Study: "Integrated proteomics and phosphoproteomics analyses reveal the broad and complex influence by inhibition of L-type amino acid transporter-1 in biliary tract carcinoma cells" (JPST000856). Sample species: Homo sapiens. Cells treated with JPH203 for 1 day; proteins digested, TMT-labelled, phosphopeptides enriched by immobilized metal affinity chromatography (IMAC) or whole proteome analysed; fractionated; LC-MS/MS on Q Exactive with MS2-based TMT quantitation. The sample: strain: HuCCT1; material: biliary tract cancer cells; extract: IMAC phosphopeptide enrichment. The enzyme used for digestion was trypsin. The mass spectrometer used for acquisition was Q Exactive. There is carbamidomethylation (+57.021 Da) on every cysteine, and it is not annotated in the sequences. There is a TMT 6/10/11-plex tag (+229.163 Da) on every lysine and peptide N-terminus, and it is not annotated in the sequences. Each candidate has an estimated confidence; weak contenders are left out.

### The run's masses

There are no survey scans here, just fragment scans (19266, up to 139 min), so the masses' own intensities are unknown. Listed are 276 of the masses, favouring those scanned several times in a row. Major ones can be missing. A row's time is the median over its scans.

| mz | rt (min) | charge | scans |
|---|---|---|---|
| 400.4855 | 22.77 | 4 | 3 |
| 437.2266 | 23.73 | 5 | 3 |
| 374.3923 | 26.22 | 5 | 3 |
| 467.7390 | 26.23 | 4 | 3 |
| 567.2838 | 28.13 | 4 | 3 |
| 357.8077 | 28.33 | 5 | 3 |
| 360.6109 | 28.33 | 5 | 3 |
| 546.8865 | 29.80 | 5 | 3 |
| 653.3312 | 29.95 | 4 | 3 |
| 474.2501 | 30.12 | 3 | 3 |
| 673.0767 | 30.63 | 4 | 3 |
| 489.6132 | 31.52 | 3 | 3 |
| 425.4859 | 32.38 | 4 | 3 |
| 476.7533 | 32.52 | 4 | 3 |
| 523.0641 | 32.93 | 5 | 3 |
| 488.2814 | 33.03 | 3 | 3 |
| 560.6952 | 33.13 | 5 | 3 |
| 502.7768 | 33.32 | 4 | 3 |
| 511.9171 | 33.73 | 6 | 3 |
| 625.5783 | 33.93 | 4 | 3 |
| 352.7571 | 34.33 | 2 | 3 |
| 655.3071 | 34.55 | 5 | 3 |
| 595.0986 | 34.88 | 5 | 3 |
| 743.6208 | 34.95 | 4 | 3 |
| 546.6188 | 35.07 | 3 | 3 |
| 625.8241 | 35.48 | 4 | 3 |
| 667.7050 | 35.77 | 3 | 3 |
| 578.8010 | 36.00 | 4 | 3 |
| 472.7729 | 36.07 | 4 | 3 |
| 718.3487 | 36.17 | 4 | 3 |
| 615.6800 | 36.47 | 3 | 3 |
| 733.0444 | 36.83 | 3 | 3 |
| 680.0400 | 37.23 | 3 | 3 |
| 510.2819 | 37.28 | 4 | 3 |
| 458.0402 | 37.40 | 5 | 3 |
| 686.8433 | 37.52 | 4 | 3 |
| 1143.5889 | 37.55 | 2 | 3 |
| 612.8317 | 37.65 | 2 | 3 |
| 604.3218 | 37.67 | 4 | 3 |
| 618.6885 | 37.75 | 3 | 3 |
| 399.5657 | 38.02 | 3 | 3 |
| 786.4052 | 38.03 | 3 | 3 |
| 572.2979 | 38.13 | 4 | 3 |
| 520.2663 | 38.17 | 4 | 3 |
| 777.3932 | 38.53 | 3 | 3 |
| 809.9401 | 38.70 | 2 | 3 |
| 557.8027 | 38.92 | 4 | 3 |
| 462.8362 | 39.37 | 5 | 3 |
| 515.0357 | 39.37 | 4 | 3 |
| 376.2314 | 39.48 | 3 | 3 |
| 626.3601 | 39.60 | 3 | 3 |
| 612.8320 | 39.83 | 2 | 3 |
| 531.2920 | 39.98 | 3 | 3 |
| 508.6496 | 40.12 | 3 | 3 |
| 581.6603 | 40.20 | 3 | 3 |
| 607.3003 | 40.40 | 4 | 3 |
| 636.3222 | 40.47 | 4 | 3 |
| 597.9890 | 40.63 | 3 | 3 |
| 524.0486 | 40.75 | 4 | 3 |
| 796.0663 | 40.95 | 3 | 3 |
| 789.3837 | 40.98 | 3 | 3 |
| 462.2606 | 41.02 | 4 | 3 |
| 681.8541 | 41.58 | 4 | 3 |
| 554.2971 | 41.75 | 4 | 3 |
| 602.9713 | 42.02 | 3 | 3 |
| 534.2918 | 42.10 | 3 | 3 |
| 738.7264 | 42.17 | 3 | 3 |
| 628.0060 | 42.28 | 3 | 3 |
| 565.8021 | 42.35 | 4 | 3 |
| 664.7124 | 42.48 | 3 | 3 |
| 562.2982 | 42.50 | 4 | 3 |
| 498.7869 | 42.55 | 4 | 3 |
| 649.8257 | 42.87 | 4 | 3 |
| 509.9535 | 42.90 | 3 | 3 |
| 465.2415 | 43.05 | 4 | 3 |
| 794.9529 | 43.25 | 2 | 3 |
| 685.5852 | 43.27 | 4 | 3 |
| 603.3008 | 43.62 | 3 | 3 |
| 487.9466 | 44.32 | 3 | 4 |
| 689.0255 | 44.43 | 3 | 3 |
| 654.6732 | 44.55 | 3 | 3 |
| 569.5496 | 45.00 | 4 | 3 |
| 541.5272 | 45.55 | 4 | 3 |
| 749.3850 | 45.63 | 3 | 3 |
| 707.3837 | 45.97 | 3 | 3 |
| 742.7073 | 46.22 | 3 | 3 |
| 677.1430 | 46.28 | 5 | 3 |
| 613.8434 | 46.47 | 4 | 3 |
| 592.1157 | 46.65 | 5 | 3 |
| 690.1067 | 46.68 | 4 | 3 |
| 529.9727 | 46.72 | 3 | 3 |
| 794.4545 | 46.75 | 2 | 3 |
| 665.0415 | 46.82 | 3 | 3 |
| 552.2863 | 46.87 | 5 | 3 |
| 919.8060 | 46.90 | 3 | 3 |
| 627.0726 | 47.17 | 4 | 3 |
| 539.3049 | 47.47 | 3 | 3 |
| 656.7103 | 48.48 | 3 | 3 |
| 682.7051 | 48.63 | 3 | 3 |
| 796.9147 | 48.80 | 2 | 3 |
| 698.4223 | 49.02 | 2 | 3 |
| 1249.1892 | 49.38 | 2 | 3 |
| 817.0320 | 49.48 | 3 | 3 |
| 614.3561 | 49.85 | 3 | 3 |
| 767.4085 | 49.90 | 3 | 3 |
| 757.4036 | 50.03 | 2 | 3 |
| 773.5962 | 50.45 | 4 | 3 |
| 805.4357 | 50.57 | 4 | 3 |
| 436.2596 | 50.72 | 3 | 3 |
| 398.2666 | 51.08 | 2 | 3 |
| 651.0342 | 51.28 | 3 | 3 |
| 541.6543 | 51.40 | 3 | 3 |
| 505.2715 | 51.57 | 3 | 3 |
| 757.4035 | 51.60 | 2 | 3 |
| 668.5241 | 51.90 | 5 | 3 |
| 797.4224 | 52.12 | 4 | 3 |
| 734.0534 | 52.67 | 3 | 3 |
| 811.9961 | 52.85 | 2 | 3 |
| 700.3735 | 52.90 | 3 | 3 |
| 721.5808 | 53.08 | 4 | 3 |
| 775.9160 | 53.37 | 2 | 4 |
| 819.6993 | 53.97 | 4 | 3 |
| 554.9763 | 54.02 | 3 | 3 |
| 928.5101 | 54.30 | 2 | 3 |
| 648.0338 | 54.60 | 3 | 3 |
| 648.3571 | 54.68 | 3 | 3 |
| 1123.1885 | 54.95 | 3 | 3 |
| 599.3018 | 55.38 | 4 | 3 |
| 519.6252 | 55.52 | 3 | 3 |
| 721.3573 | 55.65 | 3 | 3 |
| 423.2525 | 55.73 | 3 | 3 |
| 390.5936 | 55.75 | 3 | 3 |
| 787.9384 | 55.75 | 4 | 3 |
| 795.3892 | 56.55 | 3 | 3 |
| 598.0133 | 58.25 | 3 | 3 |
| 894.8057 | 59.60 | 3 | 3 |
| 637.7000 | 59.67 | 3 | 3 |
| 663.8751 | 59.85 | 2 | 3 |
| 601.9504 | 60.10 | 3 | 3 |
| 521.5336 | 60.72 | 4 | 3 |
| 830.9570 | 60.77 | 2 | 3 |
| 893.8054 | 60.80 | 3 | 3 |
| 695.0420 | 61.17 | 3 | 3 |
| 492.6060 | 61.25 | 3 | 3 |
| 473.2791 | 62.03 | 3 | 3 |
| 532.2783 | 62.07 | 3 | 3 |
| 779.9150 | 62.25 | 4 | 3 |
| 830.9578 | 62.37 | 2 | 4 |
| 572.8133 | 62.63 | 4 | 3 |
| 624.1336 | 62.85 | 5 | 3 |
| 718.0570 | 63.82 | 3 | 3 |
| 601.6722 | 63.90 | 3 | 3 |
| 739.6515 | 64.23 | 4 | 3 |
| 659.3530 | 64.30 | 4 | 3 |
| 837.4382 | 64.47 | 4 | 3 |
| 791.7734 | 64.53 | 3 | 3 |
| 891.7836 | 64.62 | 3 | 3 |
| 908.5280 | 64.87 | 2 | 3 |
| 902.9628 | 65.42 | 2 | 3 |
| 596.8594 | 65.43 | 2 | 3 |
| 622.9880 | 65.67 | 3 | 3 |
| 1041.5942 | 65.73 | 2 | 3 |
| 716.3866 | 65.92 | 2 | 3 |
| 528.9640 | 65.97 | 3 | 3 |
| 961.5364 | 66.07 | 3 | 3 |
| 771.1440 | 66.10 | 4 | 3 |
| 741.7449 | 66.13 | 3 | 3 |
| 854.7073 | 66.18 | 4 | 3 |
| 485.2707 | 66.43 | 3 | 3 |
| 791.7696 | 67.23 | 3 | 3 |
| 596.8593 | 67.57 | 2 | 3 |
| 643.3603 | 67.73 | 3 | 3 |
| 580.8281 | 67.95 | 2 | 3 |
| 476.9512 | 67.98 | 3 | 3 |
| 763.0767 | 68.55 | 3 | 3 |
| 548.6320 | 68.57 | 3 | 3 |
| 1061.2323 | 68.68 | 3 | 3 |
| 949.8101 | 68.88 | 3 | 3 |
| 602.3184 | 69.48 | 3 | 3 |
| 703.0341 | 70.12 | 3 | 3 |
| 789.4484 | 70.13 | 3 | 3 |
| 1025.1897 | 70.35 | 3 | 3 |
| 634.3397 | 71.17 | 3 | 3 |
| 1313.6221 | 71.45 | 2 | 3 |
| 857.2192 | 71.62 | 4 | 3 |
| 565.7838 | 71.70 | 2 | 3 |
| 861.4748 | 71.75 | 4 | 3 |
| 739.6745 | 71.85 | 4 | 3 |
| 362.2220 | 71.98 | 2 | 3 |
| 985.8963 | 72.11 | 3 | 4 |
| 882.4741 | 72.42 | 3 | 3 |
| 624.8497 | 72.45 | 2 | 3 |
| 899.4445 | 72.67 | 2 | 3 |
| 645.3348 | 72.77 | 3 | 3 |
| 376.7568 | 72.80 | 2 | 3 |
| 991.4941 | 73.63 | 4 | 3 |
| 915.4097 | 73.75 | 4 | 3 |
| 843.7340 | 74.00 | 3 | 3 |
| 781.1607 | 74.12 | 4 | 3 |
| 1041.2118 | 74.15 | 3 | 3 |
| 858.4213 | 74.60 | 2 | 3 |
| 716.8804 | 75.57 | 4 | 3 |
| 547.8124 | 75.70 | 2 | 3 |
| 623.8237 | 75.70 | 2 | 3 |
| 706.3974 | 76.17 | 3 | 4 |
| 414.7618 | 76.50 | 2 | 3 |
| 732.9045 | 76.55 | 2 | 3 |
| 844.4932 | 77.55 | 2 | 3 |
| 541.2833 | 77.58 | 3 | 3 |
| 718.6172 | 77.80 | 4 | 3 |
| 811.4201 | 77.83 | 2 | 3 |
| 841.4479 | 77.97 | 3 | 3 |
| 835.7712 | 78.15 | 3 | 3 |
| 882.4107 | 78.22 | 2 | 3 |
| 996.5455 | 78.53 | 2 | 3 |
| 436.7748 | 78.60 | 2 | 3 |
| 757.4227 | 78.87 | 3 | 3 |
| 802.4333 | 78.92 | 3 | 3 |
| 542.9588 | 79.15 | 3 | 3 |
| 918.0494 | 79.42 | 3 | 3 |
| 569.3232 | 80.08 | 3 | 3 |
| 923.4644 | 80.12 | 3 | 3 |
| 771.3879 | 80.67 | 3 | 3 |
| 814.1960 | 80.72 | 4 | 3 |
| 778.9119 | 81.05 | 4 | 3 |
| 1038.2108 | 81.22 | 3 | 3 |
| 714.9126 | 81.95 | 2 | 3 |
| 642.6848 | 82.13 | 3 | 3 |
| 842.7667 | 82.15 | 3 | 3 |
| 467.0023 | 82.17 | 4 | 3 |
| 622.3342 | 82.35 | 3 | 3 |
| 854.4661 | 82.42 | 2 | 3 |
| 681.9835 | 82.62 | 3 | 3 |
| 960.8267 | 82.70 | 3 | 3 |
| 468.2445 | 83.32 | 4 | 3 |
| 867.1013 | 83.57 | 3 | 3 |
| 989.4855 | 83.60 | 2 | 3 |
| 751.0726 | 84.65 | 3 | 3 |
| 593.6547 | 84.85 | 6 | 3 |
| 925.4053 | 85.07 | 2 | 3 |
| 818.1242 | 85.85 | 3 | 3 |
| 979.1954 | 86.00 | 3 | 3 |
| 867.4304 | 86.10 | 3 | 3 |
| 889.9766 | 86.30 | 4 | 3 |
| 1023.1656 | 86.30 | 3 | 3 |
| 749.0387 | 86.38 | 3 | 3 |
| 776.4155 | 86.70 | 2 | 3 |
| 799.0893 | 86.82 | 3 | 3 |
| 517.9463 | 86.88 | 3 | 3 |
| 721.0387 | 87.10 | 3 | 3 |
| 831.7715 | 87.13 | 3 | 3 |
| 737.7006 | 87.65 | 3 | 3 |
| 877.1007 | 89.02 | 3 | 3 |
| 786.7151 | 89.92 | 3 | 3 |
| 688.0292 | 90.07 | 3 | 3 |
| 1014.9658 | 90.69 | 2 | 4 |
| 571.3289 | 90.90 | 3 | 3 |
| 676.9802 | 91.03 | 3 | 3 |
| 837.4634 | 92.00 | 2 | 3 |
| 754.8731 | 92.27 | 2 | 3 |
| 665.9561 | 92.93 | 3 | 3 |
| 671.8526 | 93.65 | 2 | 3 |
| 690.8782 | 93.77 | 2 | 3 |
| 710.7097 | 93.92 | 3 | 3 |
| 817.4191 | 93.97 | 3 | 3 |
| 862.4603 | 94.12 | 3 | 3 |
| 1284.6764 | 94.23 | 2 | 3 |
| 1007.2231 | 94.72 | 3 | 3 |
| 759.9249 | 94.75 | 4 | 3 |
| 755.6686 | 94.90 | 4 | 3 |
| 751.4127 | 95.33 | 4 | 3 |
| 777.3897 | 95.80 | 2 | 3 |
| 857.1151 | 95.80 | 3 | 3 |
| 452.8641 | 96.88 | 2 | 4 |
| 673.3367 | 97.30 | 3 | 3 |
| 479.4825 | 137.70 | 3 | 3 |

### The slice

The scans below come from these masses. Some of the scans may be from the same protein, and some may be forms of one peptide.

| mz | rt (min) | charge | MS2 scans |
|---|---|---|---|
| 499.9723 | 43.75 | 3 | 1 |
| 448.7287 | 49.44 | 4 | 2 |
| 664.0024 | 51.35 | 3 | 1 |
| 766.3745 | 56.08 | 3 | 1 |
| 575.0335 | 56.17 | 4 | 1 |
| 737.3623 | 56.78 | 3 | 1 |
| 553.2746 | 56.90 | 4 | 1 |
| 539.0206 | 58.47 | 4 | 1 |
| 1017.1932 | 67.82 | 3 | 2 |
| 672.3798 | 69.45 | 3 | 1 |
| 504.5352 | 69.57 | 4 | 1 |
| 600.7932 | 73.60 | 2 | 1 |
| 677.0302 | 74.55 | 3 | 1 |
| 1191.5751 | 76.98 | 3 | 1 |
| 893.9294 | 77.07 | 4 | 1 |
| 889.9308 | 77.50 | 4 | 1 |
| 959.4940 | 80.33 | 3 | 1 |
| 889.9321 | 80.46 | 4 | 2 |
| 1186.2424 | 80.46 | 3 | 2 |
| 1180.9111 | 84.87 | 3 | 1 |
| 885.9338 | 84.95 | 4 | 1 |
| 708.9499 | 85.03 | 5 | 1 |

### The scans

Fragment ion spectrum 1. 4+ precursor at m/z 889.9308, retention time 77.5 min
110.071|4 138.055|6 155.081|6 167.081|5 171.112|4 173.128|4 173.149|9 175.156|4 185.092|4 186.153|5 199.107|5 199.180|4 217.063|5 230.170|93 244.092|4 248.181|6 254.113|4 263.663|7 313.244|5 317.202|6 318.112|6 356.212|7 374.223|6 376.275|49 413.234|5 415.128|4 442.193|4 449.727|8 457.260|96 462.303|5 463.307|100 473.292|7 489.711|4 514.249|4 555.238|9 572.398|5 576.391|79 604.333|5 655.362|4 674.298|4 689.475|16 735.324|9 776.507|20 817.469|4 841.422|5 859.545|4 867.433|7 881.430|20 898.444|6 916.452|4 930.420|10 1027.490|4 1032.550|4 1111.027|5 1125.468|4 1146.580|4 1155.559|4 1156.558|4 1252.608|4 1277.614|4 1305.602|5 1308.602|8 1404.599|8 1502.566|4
Rank 1: SGT[Phospho]PTQDEM[Oxidation]MDKPTSSSVDTMSLLSK
Reliability: high
Matched peaks: 376.28 -> y1, 463.31 -> y2, 576.39 -> y3, 689.48 -> y4, 776.51 -> y5, 655.36 -> y10^2+, 317.20 -> b1, 374.22 -> b2, 555.24 -> b3, 1125.47 -> b8, 356.21 -> b2-H2O, 457.26 -> b3-H3PO4, 735.32 -> b5-H2O, 898.44 -> b7-H3PO4, 1027.49 -> b8-H3PO4, 171.11 -> int PT-CO, 199.11 -> int PT, 244.09 -> int QD, 442.19 -> int PTQD, 473.29 -> int DK, 604.33 -> int MDK, 230.17 -> intact tag

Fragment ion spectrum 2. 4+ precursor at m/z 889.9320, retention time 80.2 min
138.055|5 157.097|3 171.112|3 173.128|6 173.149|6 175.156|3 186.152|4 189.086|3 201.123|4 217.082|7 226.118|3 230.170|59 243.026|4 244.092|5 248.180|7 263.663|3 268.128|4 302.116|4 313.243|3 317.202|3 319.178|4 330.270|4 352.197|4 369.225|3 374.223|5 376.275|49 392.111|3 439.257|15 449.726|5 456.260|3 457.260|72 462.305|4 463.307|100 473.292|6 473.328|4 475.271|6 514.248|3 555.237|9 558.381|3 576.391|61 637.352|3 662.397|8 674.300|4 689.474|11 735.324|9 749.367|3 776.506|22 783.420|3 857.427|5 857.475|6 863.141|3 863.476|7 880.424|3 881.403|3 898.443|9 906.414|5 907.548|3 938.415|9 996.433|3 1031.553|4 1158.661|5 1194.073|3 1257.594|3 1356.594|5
Rank 1: SGT[Phospho]PTQDEM[Oxidation]MDKPTSSSVDTMSLLSK
Reliability: low
Next best: SGT[Phospho]PTQDEMM[Oxidation]DKPTSSSVDTMSLLSK (low)
These differ only in where the modification sits.
Matched peaks, assuming the first: 376.28 -> y1, 463.31 -> y2, 576.39 -> y3, 689.47 -> y4, 776.51 -> y5, 907.55 -> y6, 317.20 -> b1, 374.22 -> b2, 555.24 -> b3, 881.40 -> b6, 938.42 -> b12^2+, 558.38 -> y3-H2O, 457.26 -> b3-H3PO4, 735.32 -> b5-H2O, 783.42 -> b6-H3PO4, 898.44 -> b7-H3PO4, 173.13 -> int SL-CO, 189.09 -> int TS, 201.12 -> int SL, 217.08 -> int DT, 244.09 -> int QD, 392.11 -> int DEM[Oxidation], 473.29 -> int DK, 230.17 -> intact tag

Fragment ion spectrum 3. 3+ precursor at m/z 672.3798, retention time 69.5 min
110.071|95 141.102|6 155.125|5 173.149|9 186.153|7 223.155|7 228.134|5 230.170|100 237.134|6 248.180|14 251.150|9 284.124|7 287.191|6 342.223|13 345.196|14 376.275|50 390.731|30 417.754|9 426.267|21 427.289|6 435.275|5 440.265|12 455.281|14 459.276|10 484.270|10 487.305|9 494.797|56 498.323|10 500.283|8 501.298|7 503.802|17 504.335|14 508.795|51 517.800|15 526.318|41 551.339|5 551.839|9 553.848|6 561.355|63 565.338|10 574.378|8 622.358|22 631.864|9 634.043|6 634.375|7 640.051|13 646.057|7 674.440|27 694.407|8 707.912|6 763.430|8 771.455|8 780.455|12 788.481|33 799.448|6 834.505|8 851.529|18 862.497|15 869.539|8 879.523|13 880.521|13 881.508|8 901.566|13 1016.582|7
Rank 1: DRPLS[Phospho]VHLNLGQK
Reliability: very high
Matched peaks: 376.28 -> y1, 504.34 -> y2, 561.36 -> y3, 674.44 -> y4, 788.48 -> y5, 901.57 -> y6, 345.20 -> b1, 501.30 -> b2, 251.15 -> b2^2+, 487.31 -> y2-NH3, 771.46 -> y5-NH3, 484.27 -> b2-NH3, 694.41 -> b4-NH3, 780.46 -> b5-H3PO4, 390.73 -> b5-H3PO4^2+, 879.52 -> b6-H3PO4, 440.27 -> b6-H3PO4^2+, 1016.58 -> b7-H3PO4, 508.80 -> b7-H3PO4^2+, 565.34 -> b8-H3PO4^2+, 622.36 -> b9-H3PO4^2+, 228.13 -> int LN, 237.13 -> int VH, 110.07 -> Imm-H, 230.17 -> intact tag, 880.52 -> b6-H3PO4 isotope

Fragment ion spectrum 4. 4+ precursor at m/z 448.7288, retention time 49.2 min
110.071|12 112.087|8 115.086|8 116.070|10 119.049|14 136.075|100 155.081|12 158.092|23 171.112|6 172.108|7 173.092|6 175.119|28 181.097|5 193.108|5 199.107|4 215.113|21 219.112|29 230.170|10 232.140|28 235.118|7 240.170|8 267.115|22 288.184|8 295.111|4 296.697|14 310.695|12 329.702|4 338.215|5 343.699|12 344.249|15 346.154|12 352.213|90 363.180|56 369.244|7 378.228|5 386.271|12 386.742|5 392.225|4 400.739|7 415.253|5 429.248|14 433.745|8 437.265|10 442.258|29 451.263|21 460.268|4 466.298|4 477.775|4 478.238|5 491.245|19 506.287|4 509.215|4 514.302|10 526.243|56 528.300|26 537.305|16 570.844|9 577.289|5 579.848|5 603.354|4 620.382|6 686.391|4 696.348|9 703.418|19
Rank 1: RPHT[Phospho]PTPGIYMGR
Reliability: very high
Matched peaks: 175.12 -> y1, 232.14 -> y2, 363.18 -> y3, 526.24 -> y4, 696.35 -> y6, 386.27 -> b1, 620.38 -> b3, 310.70 -> b3^2+, 577.29 -> b8^2+, 158.09 -> y1-NH3, 215.11 -> y2-NH3, 346.15 -> y3-NH3, 509.22 -> y4-NH3, 466.30 -> b2-NH3, 603.35 -> b3-NH3, 703.42 -> b4-H3PO4, 352.21 -> b4-H3PO4^2+, 400.74 -> b5-H3PO4^2+, 451.26 -> b6-H3PO4^2+, 491.25 -> b6-H2O^2+, 528.30 -> b8-H3PO4^2+, 155.08 -> int PG, 171.11 -> int GI, 181.10 -> int PT-H2O, 199.11 -> int PT, 235.12 -> int PH, 267.12 -> int YM-CO, 295.11 -> int YM, 110.07 -> Imm-H, 112.09 -> Imm-R-NH3, 136.08 -> Imm-Y, 230.17 -> intact tag

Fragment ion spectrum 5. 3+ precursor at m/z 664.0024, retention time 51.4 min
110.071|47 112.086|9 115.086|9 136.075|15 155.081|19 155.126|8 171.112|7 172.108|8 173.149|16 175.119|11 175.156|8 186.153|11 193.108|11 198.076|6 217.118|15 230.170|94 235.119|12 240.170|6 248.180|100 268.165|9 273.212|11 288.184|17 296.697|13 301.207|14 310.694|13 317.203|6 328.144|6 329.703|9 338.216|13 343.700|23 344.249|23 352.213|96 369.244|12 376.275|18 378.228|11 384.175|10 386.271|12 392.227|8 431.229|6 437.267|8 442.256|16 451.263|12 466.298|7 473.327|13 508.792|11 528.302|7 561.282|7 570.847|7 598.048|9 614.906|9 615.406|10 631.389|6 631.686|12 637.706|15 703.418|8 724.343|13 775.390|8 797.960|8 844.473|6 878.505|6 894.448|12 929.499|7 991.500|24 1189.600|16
Against scan 4, this peptide measures about 198.10 Da heavier. The peaks in common include that scan's b1 and b3^2+. Moved by the same mass: that scan's y3 to 561.28 (y5 here), y4 to 724.34 (y6 here), y6 to 894.45 (y8 here).
Rank 1: RPHT[Phospho]PTPGIYMGRPT
Reliability: very high
Matched peaks: 217.12 -> y2, 561.28 -> y5, 724.34 -> y6, 894.45 -> y8, 991.50 -> y9, 1189.60 -> y11, 386.27 -> b1, 310.69 -> b3^2+, 466.30 -> b2-NH3, 703.42 -> b4-H3PO4, 352.21 -> b4-H3PO4^2+, 451.26 -> b6-H3PO4^2+, 528.30 -> b8-H3PO4^2+, 268.17 -> int PGI, 431.23 -> int PGIY, 110.07 -> Imm-H, 112.09 -> Imm-R-NH3, 136.08 -> Imm-Y, 230.17 -> intact tag

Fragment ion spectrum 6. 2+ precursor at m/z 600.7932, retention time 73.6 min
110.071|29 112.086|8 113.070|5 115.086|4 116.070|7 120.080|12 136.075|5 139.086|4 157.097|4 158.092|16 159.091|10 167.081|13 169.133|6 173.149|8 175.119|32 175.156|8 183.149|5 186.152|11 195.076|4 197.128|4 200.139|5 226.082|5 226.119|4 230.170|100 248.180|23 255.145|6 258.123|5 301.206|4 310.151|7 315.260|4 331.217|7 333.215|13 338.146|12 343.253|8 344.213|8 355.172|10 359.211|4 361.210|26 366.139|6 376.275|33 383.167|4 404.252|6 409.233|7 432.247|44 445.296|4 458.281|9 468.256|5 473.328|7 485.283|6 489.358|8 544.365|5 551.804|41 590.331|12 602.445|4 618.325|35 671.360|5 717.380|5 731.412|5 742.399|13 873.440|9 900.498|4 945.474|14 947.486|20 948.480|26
Rank 1: MAWLS[Phospho]QR
Reliability: very high
Matched peaks: 175.12 -> y1, 361.21 -> b1, 432.25 -> b2, 618.33 -> b3, 731.41 -> b4, 158.09 -> y1-NH3, 485.28 -> y4-H3PO4, 671.36 -> y5-H3PO4, 742.40 -> y6-H3PO4, 333.22 -> a1, 404.25 -> a2, 590.33 -> a3, 551.80 -> precursor-H3PO4^2+, 112.09 -> Imm-R-NH3, 159.09 -> Imm-W, 230.17 -> intact tag

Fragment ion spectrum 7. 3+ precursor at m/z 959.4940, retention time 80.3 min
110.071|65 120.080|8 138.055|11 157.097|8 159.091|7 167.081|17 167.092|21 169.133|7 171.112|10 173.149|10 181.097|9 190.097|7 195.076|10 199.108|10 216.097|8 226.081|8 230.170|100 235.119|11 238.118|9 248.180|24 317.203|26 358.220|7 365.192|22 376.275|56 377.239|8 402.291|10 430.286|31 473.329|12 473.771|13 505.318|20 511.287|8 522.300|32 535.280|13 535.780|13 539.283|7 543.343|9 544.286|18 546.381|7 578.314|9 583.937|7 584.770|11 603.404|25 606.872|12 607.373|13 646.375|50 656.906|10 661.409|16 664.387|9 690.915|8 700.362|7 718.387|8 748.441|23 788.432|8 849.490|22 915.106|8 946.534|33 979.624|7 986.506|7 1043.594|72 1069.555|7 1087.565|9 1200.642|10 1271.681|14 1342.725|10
Rank 1: SLFSPQN[Deamidated]T[Phospho]LAAPTGHPPTSGVEK isolated at M+1
Reliability: moderate
Next best: SLFSPQ[Deamidated]NT[Phospho]LAAPTGHPPTSGVEK isolated at M+1 (very low)
Matched peaks, assuming the first: 376.28 -> y1, 505.32 -> y2, 661.41 -> y4, 748.44 -> y5, 849.49 -> y6, 946.53 -> y7, 473.77 -> y7^2+, 1043.59 -> y8, 522.30 -> y8^2+, 718.39 -> y12^2+, 317.20 -> b1, 430.29 -> b2, 664.39 -> b4, 646.38 -> b4-H2O, 986.51 -> b7-H2O, 1087.57 -> b8-H3PO4, 1200.64 -> b9-H3PO4, 1271.68 -> b10-H3PO4, 1342.73 -> b11-H3PO4, 402.29 -> a2, 157.10 -> int GV, 171.11 -> int PT-CO, 181.10 -> int PT-H2O, 199.11 -> int PT, 235.12 -> int HP, 539.28 -> int PPTSGV, 110.07 -> Imm-H, 120.08 -> Imm-F, 230.17 -> intact tag

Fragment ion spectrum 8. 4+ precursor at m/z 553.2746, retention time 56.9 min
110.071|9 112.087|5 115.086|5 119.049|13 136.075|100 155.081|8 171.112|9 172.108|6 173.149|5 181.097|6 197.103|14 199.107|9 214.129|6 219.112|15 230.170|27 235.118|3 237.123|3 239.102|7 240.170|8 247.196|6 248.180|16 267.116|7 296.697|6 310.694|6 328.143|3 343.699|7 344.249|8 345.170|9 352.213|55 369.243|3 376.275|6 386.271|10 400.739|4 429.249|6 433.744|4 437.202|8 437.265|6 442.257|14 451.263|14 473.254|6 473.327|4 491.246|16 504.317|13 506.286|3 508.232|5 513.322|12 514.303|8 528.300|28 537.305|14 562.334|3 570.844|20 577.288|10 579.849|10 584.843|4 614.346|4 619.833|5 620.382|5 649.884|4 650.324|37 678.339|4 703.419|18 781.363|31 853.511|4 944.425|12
Against scan 5, the neutral mass is about 220.08 Da heavier. Recurring here: that scan's b1 and b3^2+. Shifted by that mass: that scan's y2 to 437.20 (y4 here), y5 to 781.36 (y7 here), y6 to 944.43 (y8 here).
Rank 1: RPHT[Phospho]PTPGIYMGRPTYG
Reliability: very high
Matched peaks: 239.10 -> y2, 437.20 -> y4, 650.32 -> y6, 781.36 -> y7, 944.43 -> y8, 386.27 -> b1, 620.38 -> b3, 310.69 -> b3^2+, 577.29 -> b8^2+, 703.42 -> b4-H3PO4, 352.21 -> b4-H3PO4^2+, 400.74 -> b5-H3PO4^2+, 451.26 -> b6-H3PO4^2+, 491.25 -> b6-H2O^2+, 528.30 -> b8-H3PO4^2+, 584.84 -> b9-H3PO4^2+, 155.08 -> int PG, 171.11 -> int GI, 181.10 -> int PT-H2O, 199.11 -> int PT, 214.13 -> int GR, 235.12 -> int PH, 345.17 -> int MGR, 508.23 -> int YMGR, 110.07 -> Imm-H, 112.09 -> Imm-R-NH3, 136.08 -> Imm-Y, 230.17 -> intact tag

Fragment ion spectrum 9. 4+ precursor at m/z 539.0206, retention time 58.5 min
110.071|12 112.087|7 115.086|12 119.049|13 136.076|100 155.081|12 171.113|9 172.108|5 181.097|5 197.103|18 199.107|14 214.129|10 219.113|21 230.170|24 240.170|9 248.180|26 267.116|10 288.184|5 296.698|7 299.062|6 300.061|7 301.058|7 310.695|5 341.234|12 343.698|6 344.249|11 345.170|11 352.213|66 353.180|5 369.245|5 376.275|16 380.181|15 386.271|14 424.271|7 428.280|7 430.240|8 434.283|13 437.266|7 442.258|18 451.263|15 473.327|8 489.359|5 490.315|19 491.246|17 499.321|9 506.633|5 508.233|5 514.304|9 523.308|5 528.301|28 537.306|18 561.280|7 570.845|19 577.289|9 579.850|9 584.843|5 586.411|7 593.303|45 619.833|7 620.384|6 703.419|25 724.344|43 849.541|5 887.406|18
Relative to scan 8, this peptide measures about 57.02 Da lighter. Shared peaks include that scan's b1, b3, b3^2+ and b8^2+. Shifted by that mass: that scan's y4 to 380.18 (y3 here), y6 to 593.30 (y5 here), y7 to 724.34 (y6 here), y8 to 887.41 (y7 here).
Rank 1: RPHT[Phospho]PTPGIYMGRPTY
Reliability: very high
Matched peaks: 380.18 -> y3, 593.30 -> y5, 724.34 -> y6, 887.41 -> y7, 386.27 -> b1, 620.38 -> b3, 310.70 -> b3^2+, 577.29 -> b8^2+, 703.42 -> b4-H3PO4, 352.21 -> b4-H3PO4^2+, 451.26 -> b6-H3PO4^2+, 491.25 -> b6-H2O^2+, 528.30 -> b8-H3PO4^2+, 584.84 -> b9-H3PO4^2+, 155.08 -> int PG, 171.11 -> int GI, 181.10 -> int PT-H2O, 199.11 -> int PT, 214.13 -> int GR, 345.17 -> int MGR, 353.18 -> int PTPG, 508.23 -> int YMGR, 110.07 -> Imm-H, 112.09 -> Imm-R-NH3, 136.08 -> Imm-Y, 230.17 -> intact tag

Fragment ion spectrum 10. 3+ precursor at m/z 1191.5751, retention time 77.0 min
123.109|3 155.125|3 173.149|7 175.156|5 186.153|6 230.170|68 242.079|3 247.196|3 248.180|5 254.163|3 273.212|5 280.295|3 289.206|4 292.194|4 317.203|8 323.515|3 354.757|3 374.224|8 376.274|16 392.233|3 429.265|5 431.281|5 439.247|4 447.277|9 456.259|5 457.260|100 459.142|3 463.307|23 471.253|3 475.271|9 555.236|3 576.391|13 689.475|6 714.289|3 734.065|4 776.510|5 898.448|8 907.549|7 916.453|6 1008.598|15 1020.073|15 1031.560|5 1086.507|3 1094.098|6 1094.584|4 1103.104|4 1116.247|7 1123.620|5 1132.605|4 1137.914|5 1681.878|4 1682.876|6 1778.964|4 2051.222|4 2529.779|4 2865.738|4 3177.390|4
Relative to scan 1, the neutral mass is about 16.01 Da heavier. The peaks in common include scan 1's b1, b2, b3, y1, y2, y3, y4 and y5.
Rank 1: SGT[Phospho]PTQDEM[Oxidation]M[Oxidation]DKPTSSSVDTMSLLSK
Reliability: high
Next best: SGTPT[Phospho]QDEM[Oxidation]M[Oxidation]DKPTSSSVDTMSLLSK (very low)
These differ only in where the modification sits.
Matched peaks, assuming the first: 376.27 -> y1, 463.31 -> y2, 576.39 -> y3, 689.48 -> y4, 776.51 -> y5, 907.55 -> y6, 1008.60 -> y7, 1123.62 -> y8, 1681.88 -> y14, 1020.07 -> y15^2+, 317.20 -> b1, 374.22 -> b2, 555.24 -> b3, 457.26 -> b3-H3PO4, 898.45 -> b7-H3PO4, 289.21 -> a1, 230.17 -> intact tag, 1682.88 -> y14 isotope

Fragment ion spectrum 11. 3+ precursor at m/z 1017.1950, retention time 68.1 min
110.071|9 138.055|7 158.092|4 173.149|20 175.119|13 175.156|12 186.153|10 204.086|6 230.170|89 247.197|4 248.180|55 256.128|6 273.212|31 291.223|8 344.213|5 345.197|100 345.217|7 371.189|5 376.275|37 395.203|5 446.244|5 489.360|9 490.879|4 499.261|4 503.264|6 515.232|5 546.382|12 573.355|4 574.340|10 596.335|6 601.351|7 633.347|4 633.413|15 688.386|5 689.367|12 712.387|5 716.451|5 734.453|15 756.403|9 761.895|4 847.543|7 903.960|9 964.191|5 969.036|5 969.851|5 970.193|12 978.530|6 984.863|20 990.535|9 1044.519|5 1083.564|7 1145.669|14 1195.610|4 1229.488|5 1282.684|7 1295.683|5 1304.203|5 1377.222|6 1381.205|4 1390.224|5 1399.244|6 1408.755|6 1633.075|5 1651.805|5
Rank 1: N[Deamidated]TGVSPAS[Phospho]RPSPGTPTSPSNLTSGLK
Reliability: moderate
Matched peaks: 376.28 -> y1, 489.36 -> y2, 546.38 -> y3, 633.41 -> y4, 734.45 -> y5, 847.54 -> y6, 1145.67 -> y9, 345.20 -> b1, 446.24 -> b2, 503.26 -> b3, 689.37 -> b5, 716.45 -> y5-H2O, 1304.20 -> y25-H3PO4^2+, 903.96 -> b17-H3PO4^2+, 256.13 -> int SPA, 230.17 -> intact tag

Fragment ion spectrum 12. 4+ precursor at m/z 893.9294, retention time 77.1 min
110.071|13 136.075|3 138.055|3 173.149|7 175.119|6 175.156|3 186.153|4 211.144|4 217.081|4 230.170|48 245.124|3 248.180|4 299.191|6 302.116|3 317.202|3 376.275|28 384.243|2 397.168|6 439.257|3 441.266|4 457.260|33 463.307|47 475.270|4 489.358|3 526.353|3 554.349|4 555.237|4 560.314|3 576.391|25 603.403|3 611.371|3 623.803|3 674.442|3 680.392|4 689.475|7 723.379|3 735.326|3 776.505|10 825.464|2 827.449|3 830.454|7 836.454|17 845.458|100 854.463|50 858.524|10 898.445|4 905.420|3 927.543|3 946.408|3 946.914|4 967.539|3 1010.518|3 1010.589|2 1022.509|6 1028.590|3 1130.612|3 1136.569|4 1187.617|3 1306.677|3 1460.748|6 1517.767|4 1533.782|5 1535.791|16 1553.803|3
The same neutral mass as scan 10, in a different charge state and at about the same time. Shared peaks include that scan's b1, b3, y1, y2, y3, y4 and y5.
Rank 1: SGT[Phospho]PTQDEM[Oxidation]M[Oxidation]DKPTSSSVDTMSLLSK
Reliability: moderate
Next best: S[Phospho]GTPTQDEM[Oxidation]M[Oxidation]DKPTSSSVDTMSLLSK (very low)
These differ only in where the modification sits.
Matched peaks, assuming the first: 376.28 -> y1, 463.31 -> y2, 576.39 -> y3, 689.48 -> y4, 776.51 -> y5, 680.39 -> y15^3+, 317.20 -> b1, 555.24 -> b3, 946.41 -> b12^2+, 457.26 -> b3-H3PO4, 735.33 -> b5-H2O, 898.45 -> b7-H3PO4, 230.17 -> intact tag, 946.91 -> b12^2+ isotope

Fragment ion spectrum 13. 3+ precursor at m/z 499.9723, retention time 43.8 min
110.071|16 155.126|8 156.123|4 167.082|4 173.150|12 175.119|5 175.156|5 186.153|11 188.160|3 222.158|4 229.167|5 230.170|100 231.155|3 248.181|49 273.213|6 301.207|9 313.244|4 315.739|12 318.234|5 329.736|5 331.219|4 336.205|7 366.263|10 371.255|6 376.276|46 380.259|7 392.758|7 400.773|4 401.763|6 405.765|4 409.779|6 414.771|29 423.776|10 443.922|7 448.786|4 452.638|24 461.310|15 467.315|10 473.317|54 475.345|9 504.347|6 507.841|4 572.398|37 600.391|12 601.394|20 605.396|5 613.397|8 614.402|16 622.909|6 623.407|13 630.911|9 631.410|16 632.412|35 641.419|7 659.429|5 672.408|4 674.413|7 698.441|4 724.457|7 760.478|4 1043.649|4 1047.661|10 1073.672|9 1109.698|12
Rank 1: AKT[Phospho]SPVK
Reliability: low
Next best: AKTS[Phospho]PVK (low)
These differ only in where the modification sits.
Matched peaks, assuming the first: 376.28 -> y1, 475.35 -> y2, 572.40 -> y3, 659.43 -> y4, 301.21 -> b1, 329.74 -> b2^2+, 641.42 -> y4-H2O, 371.26 -> b3-H3PO4^2+, 414.77 -> b4-H3PO4^2+, 273.21 -> a1, 467.32 -> precursor-H3PO4^3+, 230.17 -> intact tag

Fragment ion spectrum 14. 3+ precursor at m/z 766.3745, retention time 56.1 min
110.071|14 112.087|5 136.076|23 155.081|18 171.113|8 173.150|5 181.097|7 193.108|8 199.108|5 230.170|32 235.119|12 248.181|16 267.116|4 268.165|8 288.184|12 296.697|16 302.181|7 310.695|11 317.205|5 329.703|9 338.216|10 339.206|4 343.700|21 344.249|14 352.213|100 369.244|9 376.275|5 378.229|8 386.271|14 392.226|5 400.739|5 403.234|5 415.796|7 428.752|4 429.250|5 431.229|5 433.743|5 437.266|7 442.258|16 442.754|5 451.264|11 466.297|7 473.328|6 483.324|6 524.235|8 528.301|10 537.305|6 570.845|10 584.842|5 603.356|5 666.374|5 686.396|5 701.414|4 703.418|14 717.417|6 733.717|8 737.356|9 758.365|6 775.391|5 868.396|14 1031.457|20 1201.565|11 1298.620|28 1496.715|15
Compared with scan 8, this peptide measures about 87.03 Da heavier. The peaks in common include that scan's b1 and b3^2+. Moved by the same mass: scan 8's y4 to 524.24 (y5 here), y6 to 737.36 (y7 here), y7 to 868.40 (y8 here), y8 to 1031.46 (y9 here).
Rank 1: RPHT[Phospho]PTPGIYMGRPTYGS
Reliability: very high
Matched peaks: 524.24 -> y5, 737.36 -> y7, 868.40 -> y8, 1031.46 -> y9, 1201.57 -> y11, 1298.62 -> y12, 1496.72 -> y14, 386.27 -> b1, 483.32 -> b2, 310.70 -> b3^2+, 466.30 -> b2-NH3, 603.36 -> b3-NH3, 302.18 -> b3-NH3^2+, 703.42 -> b4-H3PO4, 352.21 -> b4-H3PO4^2+, 400.74 -> b5-H3PO4^2+, 451.26 -> b6-H3PO4^2+, 528.30 -> b8-H3PO4^2+, 584.84 -> b9-H3PO4^2+, 666.37 -> b10-H3PO4^2+, 733.72 -> precursor-H3PO4^3+, 155.08 -> int PG, 171.11 -> int GI, 181.10 -> int PT-H2O, 199.11 -> int PT, 235.12 -> int PH, 268.17 -> int PGI, 431.23 -> int PGIY, 110.07 -> Imm-H, 112.09 -> Imm-R-NH3, 136.08 -> Imm-Y, 230.17 -> intact tag

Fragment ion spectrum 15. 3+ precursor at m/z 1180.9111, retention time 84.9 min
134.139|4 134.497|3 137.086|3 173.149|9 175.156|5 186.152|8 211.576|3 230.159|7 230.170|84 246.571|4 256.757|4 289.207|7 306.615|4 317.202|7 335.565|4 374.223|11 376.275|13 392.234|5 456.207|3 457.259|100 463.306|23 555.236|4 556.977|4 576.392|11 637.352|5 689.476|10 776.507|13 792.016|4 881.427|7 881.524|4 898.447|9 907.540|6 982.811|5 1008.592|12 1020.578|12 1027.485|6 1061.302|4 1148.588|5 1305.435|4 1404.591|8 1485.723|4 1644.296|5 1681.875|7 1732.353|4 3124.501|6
Compared with scan 1, the neutral mass is about 15.98 Da lighter. The peaks in common include that scan's b1, b2, b3, y1, y2, y3, y4 and y5.
Rank 1: SGT[Phospho]PTQDEMMDKPTSSSVDTMSLLSK
Reliability: very high
Matched peaks: 376.28 -> y1, 463.31 -> y2, 576.39 -> y3, 689.48 -> y4, 776.51 -> y5, 907.54 -> y6, 1008.59 -> y7, 1681.88 -> y14, 317.20 -> b1, 374.22 -> b2, 555.24 -> b3, 457.26 -> b3-H3PO4, 898.45 -> b7-H3PO4, 1027.49 -> b8-H3PO4, 1404.59 -> b11-H3PO4, 881.43 -> b12-H3PO4^2+, 289.21 -> a1, 230.17 -> intact tag

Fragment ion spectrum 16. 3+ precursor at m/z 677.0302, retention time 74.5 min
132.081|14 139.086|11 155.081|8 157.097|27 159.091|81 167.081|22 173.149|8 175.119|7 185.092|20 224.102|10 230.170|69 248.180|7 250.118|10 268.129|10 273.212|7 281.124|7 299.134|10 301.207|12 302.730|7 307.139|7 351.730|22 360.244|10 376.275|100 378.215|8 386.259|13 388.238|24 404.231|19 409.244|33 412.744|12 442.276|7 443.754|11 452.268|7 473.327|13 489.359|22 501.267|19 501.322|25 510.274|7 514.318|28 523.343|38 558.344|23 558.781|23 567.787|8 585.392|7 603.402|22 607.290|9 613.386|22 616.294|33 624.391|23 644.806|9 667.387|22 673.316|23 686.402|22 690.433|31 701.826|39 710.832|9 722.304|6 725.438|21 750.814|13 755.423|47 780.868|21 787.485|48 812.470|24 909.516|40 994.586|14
Rank 1: ASIGQS[Phospho]PGLPSTTFK
Reliability: very high
Matched peaks: 376.28 -> y1, 523.34 -> y2, 624.39 -> y3, 725.44 -> y4, 812.47 -> y5, 909.52 -> y6, 301.21 -> b1, 388.24 -> b2, 501.32 -> b3, 558.34 -> b4, 686.40 -> b5, 755.42 -> b6-H3PO4, 273.21 -> a1, 360.24 -> a2, 473.33 -> a3, 230.17 -> intact tag

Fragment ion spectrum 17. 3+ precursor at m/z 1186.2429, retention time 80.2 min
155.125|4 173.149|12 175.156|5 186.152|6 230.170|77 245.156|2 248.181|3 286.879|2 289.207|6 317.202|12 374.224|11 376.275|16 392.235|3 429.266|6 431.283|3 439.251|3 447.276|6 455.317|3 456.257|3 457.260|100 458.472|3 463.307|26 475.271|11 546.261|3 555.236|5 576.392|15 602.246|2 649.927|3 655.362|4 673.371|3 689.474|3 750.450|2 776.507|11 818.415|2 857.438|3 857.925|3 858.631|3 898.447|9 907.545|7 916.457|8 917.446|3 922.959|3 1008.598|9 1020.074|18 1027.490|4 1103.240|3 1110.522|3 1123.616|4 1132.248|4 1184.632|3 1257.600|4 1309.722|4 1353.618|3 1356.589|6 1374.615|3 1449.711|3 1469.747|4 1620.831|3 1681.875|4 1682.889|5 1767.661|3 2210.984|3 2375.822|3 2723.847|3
The same neutral mass as scan 1, in a different charge state, but 3 min later. Recurring here: that scan's b2, b3, y1, y2, y3, y4, y5 and y10^2+.
Rank 1: SGT[Phospho]PTQDEM[Oxidation]MDKPTSSSVDTMSLLSK
Reliability: high
Matched peaks: 376.28 -> y1, 463.31 -> y2, 576.39 -> y3, 689.47 -> y4, 776.51 -> y5, 907.55 -> y6, 1008.60 -> y7, 1123.62 -> y8, 1309.72 -> y10, 655.36 -> y10^2+, 1681.88 -> y14, 1020.07 -> y15^2+, 317.20 -> b1, 374.22 -> b2, 555.24 -> b3, 457.26 -> b3-H3PO4, 898.45 -> b7-H3PO4, 1027.49 -> b8-H3PO4, 289.21 -> a1, 455.32 -> int KP, 230.17 -> intact tag, 1682.89 -> y14 isotope

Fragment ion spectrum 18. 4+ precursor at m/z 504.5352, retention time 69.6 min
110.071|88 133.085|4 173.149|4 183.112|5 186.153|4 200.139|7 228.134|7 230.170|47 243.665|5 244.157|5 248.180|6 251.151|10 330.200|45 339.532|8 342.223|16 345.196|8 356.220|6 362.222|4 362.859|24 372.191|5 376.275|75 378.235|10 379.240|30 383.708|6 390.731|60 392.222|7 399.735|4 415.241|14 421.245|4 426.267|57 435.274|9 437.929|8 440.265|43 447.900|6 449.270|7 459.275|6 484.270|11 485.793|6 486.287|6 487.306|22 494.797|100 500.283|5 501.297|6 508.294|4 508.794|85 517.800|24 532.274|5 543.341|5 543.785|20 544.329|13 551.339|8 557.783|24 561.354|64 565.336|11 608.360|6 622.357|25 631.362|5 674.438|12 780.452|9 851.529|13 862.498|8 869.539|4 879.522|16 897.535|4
The same neutral mass as scan 3, at another charge and at about the same time. The peaks in common include scan 3's b1, b2, b2^2+, y1, y3 and y4.
Rank 1: DRPLS[Phospho]VHLNLGQK
Reliability: very high
Matched peaks: 376.28 -> y1, 561.35 -> y3, 674.44 -> y4, 345.20 -> b1, 501.30 -> b2, 251.15 -> b2^2+, 356.22 -> b4^2+, 557.78 -> b7^2+, 372.19 -> b7^3+, 447.90 -> b9^3+, 487.31 -> y2-NH3, 244.16 -> y2-NH3^2+, 543.34 -> y3-H2O, 544.33 -> y3-NH3, 484.27 -> b2-NH3, 780.45 -> b5-H3PO4, 390.73 -> b5-H3PO4^2+, 879.52 -> b6-H3PO4, 440.27 -> b6-H3PO4^2+, 508.79 -> b7-H3PO4^2+, 565.34 -> b8-H3PO4^2+, 622.36 -> b9-H3PO4^2+, 500.28 -> precursor-NH3^4+, 200.14 -> int LN-CO, 228.13 -> int LN, 110.07 -> Imm-H, 230.17 -> intact tag

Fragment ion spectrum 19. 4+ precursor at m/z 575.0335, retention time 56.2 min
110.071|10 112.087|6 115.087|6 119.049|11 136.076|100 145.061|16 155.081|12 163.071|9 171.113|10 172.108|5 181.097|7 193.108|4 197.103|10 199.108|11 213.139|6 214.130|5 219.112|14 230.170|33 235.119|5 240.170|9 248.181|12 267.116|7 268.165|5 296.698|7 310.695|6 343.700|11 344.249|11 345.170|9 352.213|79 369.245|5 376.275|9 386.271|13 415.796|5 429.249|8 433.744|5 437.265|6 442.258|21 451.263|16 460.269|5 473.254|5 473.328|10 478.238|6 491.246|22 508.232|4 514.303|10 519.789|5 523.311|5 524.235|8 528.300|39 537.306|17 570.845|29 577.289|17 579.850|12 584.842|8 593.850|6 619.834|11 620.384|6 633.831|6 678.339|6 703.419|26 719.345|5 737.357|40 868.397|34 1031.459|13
The same neutral mass as scan 14, at another charge and at about the same time. Shared peaks include that scan's b1, b3^2+, y5, y7, y8 and y9.
Rank 1: RPHT[Phospho]PTPGIYMGRPTYGS
Reliability: very high
Matched peaks: 163.07 -> y2, 524.24 -> y5, 737.36 -> y7, 868.40 -> y8, 1031.46 -> y9, 386.27 -> b1, 620.38 -> b3, 310.70 -> b3^2+, 577.29 -> b8^2+, 633.83 -> b9^2+, 145.06 -> y2-H2O, 719.35 -> y7-H2O, 703.42 -> b4-H3PO4, 352.21 -> b4-H3PO4^2+, 451.26 -> b6-H3PO4^2+, 491.25 -> b6-H2O^2+, 528.30 -> b8-H3PO4^2+, 584.84 -> b9-H3PO4^2+, 155.08 -> int PG, 171.11 -> int GI, 181.10 -> int PT-H2O, 199.11 -> int PT, 214.13 -> int GR, 235.12 -> int PH, 268.17 -> int PGI, 345.17 -> int MGR, 508.23 -> int YMGR, 110.07 -> Imm-H, 112.09 -> Imm-R-NH3, 136.08 -> Imm-Y, 230.17 -> intact tag

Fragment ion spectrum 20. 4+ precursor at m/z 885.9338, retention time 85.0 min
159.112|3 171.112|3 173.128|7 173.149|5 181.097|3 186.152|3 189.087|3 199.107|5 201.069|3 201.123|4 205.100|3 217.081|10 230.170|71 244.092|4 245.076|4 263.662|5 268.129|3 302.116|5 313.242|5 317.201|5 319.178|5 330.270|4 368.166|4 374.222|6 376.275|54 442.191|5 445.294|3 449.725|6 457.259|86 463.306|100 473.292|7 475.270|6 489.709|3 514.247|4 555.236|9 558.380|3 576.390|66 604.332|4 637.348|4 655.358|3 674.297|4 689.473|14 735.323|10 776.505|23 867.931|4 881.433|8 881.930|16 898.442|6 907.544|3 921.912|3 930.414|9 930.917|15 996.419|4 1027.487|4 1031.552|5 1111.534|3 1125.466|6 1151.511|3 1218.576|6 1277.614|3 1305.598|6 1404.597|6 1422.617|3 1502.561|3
The same neutral mass as scan 15, in a different charge state and at about the same time. Shared peaks include scan 15's b2, b3, y1, y2, y3, y4, y5 and y6.
Rank 1: SGT[Phospho]PTQDEMMDKPTSSSVDTMSLLSK
Reliability: high
Matched peaks: 376.28 -> y1, 463.31 -> y2, 576.39 -> y3, 689.47 -> y4, 776.51 -> y5, 907.54 -> y6, 655.36 -> y10^2+, 317.20 -> b1, 374.22 -> b2, 555.24 -> b3, 996.42 -> b7, 1125.47 -> b8, 1502.56 -> b11, 930.41 -> b12^2+, 445.29 -> y2-H2O, 558.38 -> y3-H2O, 457.26 -> b3-H3PO4, 735.32 -> b5-H2O, 898.44 -> b7-H3PO4, 1027.49 -> b8-H3PO4, 1404.60 -> b11-H3PO4, 921.91 -> b12-NH3^2+, 1151.51 -> b17-NH3^2+, 881.43 -> precursor-H2O^4+, 171.11 -> int PT-CO, 173.13 -> int SL-CO, 181.10 -> int PT-H2O, 189.09 -> int TS, 199.11 -> int PT, 201.12 -> int SL, 217.08 -> int DT, 244.09 -> int QD, 245.08 -> int DE, 442.19 -> int PTQD, 473.29 -> int DK, 604.33 -> int MDK, 230.17 -> intact tag, 930.92 -> b12^2+ isotope

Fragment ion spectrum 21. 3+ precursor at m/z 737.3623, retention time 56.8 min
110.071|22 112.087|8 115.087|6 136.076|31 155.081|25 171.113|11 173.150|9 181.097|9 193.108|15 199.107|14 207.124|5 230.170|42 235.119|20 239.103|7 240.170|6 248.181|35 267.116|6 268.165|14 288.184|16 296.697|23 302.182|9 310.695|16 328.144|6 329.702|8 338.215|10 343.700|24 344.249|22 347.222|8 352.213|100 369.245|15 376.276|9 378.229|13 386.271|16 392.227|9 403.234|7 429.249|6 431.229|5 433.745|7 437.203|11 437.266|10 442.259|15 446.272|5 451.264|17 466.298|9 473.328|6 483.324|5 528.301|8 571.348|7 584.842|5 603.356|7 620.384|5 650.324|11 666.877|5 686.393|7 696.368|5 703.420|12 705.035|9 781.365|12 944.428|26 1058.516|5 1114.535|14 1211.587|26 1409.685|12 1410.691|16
Same neutral mass as scan 8, at another charge and at about the same time. Shared peaks include scan 8's b1, b3, b3^2+, y2, y4, y6, y7 and y8.
Rank 1: RPHT[Phospho]PTPGIYMGRPTYG
Reliability: very high
Matched peaks: 239.10 -> y2, 437.20 -> y4, 650.32 -> y6, 781.37 -> y7, 944.43 -> y8, 1114.54 -> y10, 1211.59 -> y11, 1409.69 -> y13, 386.27 -> b1, 483.32 -> b2, 620.38 -> b3, 310.70 -> b3^2+, 466.30 -> b2-NH3, 603.36 -> b3-NH3, 302.18 -> b3-NH3^2+, 703.42 -> b4-H3PO4, 352.21 -> b4-H3PO4^2+, 451.26 -> b6-H3PO4^2+, 528.30 -> b8-H3PO4^2+, 584.84 -> b9-H3PO4^2+, 155.08 -> int PG, 171.11 -> int GI, 181.10 -> int PT-H2O, 199.11 -> int PT, 207.12 -> int PH-CO, 235.12 -> int PH, 268.17 -> int PGI, 431.23 -> int PGIY, 110.07 -> Imm-H, 112.09 -> Imm-R-NH3, 136.08 -> Imm-Y, 230.17 -> intact tag, 1410.69 -> y13 isotope

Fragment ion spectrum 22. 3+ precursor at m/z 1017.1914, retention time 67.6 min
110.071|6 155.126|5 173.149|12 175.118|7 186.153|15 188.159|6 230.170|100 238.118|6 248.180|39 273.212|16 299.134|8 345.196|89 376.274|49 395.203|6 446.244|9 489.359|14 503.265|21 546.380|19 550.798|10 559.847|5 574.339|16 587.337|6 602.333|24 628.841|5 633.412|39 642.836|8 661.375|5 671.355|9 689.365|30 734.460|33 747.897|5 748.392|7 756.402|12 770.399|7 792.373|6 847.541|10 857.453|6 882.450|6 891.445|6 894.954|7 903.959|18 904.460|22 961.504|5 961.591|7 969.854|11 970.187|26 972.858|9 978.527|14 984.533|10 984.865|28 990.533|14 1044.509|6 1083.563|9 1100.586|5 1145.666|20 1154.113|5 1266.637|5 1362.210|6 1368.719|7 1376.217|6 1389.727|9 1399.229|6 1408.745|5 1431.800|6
Rank 1: N[Deamidated]TGVSPASRPSPGT[Phospho]PTSPSNLTSGLK
Reliability: high
Matched peaks: 376.27 -> y1, 489.36 -> y2, 546.38 -> y3, 633.41 -> y4, 734.46 -> y5, 847.54 -> y6, 961.59 -> y7, 1145.67 -> y9, 345.20 -> b1, 446.24 -> b2, 503.27 -> b3, 602.33 -> b4, 689.37 -> b5, 857.45 -> b7, 1100.59 -> b9, 550.80 -> b9^2+, 642.84 -> b11^2+, 671.36 -> b5-H2O, 1083.56 -> b9-NH3, 903.96 -> b17-H3PO4^2+, 574.34 -> a4, 984.53 -> precursor-H3PO4^3+, 299.13 -> int PSN, 230.17 -> intact tag, 904.46 -> b17-H3PO4^2+ isotope, 984.87 -> precursor-H3PO4^3+ isotope

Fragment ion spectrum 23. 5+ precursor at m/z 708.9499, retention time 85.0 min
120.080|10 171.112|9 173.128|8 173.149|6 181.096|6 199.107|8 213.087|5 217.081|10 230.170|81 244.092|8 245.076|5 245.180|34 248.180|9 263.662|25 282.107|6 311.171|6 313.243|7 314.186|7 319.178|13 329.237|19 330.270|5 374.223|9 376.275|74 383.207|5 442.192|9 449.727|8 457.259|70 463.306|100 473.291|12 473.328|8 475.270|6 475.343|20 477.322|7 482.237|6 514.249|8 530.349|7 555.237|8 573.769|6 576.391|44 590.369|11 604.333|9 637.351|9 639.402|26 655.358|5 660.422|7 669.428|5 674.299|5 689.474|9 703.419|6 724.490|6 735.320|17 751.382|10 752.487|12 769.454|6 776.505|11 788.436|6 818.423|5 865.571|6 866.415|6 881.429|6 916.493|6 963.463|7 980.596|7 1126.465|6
Same neutral mass as scan 15, in a different charge state and at about the same time. Shared peaks include that scan's b2, b3, y1, y2, y3, y4 and y5.
Rank 1: SGT[Phospho]PTQDEMMDKPTSSSVDTMSLLSK
Reliability: high
Matched peaks: 376.28 -> y1, 463.31 -> y2, 576.39 -> y3, 689.47 -> y4, 776.51 -> y5, 655.36 -> y10^2+, 374.22 -> b2, 555.24 -> b3, 457.26 -> b3-H3PO4, 735.32 -> b5-H2O, 881.43 -> b12-H3PO4^2+, 442.19 -> int PTQD, 604.33 -> int MDK, 230.17 -> intact tag

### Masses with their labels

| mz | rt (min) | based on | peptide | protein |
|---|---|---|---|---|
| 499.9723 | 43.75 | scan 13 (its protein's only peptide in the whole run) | AKT[Phospho]SPVK (site uncertain) | SPATS2L (rests on one peptide) |
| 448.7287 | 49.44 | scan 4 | RPHT[Phospho]PTPGIYMGR | TRA2B |
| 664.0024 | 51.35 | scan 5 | RPHT[Phospho]PTPGIYMGRPT | TRA2B |
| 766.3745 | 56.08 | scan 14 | RPHT[Phospho]PTPGIYMGRPTYGS | TRA2B |
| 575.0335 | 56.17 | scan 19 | RPHT[Phospho]PTPGIYMGRPTYGS | TRA2B |
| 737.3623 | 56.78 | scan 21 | RPHT[Phospho]PTPGIYMGRPTYG | TRA2B |
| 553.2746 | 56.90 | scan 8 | RPHT[Phospho]PTPGIYMGRPTYG | TRA2B |
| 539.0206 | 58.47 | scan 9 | RPHT[Phospho]PTPGIYMGRPTY | TRA2B |
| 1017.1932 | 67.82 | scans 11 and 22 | N[Deamidated]TGVSPASRPSPGT[Phospho]PTSPSNLTSGLK | RPRD2 |
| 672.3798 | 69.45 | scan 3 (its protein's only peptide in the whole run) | DRPLS[Phospho]VHLNLGQK | PTPRB (rests on one peptide) |
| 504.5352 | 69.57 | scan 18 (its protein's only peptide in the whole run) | DRPLS[Phospho]VHLNLGQK | PTPRB (rests on one peptide) |
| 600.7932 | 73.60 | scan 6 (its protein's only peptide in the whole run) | MAWLS[Phospho]QR | MACC1 (rests on one peptide) |
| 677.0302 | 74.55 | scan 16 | ASIGQS[Phospho]PGLPSTTFK | RPRD2 |
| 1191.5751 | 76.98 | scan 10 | SGT[Phospho]PTQDEM[Oxidation]M[Oxidation]DKPTSSSVDTMSLLSK (site uncertain) | RPRD2 |
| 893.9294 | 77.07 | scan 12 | SGT[Phospho]PTQDEM[Oxidation]M[Oxidation]DKPTSSSVDTMSLLSK (site uncertain) | RPRD2 |
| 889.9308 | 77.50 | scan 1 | SGT[Phospho]PTQDEM[Oxidation]MDKPTSSSVDTMSLLSK | RPRD2 |
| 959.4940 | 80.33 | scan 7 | SLFSPQN[Deamidated]T[Phospho]LAAPTGHPPTSGVEK isolated at M+1 (uncertain) | RPRD2 |
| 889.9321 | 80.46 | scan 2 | SGT[Phospho]PTQDEM[Oxidation]MDKPTSSSVDTMSLLSK (site uncertain) | RPRD2 |
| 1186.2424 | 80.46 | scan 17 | SGT[Phospho]PTQDEM[Oxidation]MDKPTSSSVDTMSLLSK | RPRD2 |
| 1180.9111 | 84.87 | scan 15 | SGT[Phospho]PTQDEMMDKPTSSSVDTMSLLSK | RPRD2 |
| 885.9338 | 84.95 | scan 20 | SGT[Phospho]PTQDEMMDKPTSSSVDTMSLLSK | RPRD2 |
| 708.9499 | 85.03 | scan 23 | SGT[Phospho]PTQDEMMDKPTSSSVDTMSLLSK | RPRD2 |

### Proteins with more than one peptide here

- Scans 1, 2, 7, 10, 12, 15, 16, 17, 20, 22 and 23: 4 peptides of Regulation of nuclear pre-mRNA domain-containing protein 2 (RPRD2, Q5VT52). These scans cover residues 469-494, 609-623, 730-755 and 973-995 of its 1461 residues. Scan 11 may belong here too.
- Scans 4, 5, 8, 9, 14, 19 and 21: 5 peptides of Transformer-2 protein homolog beta (TRA2B, P62995). These scans cover residues 198-215 of its 288 residues.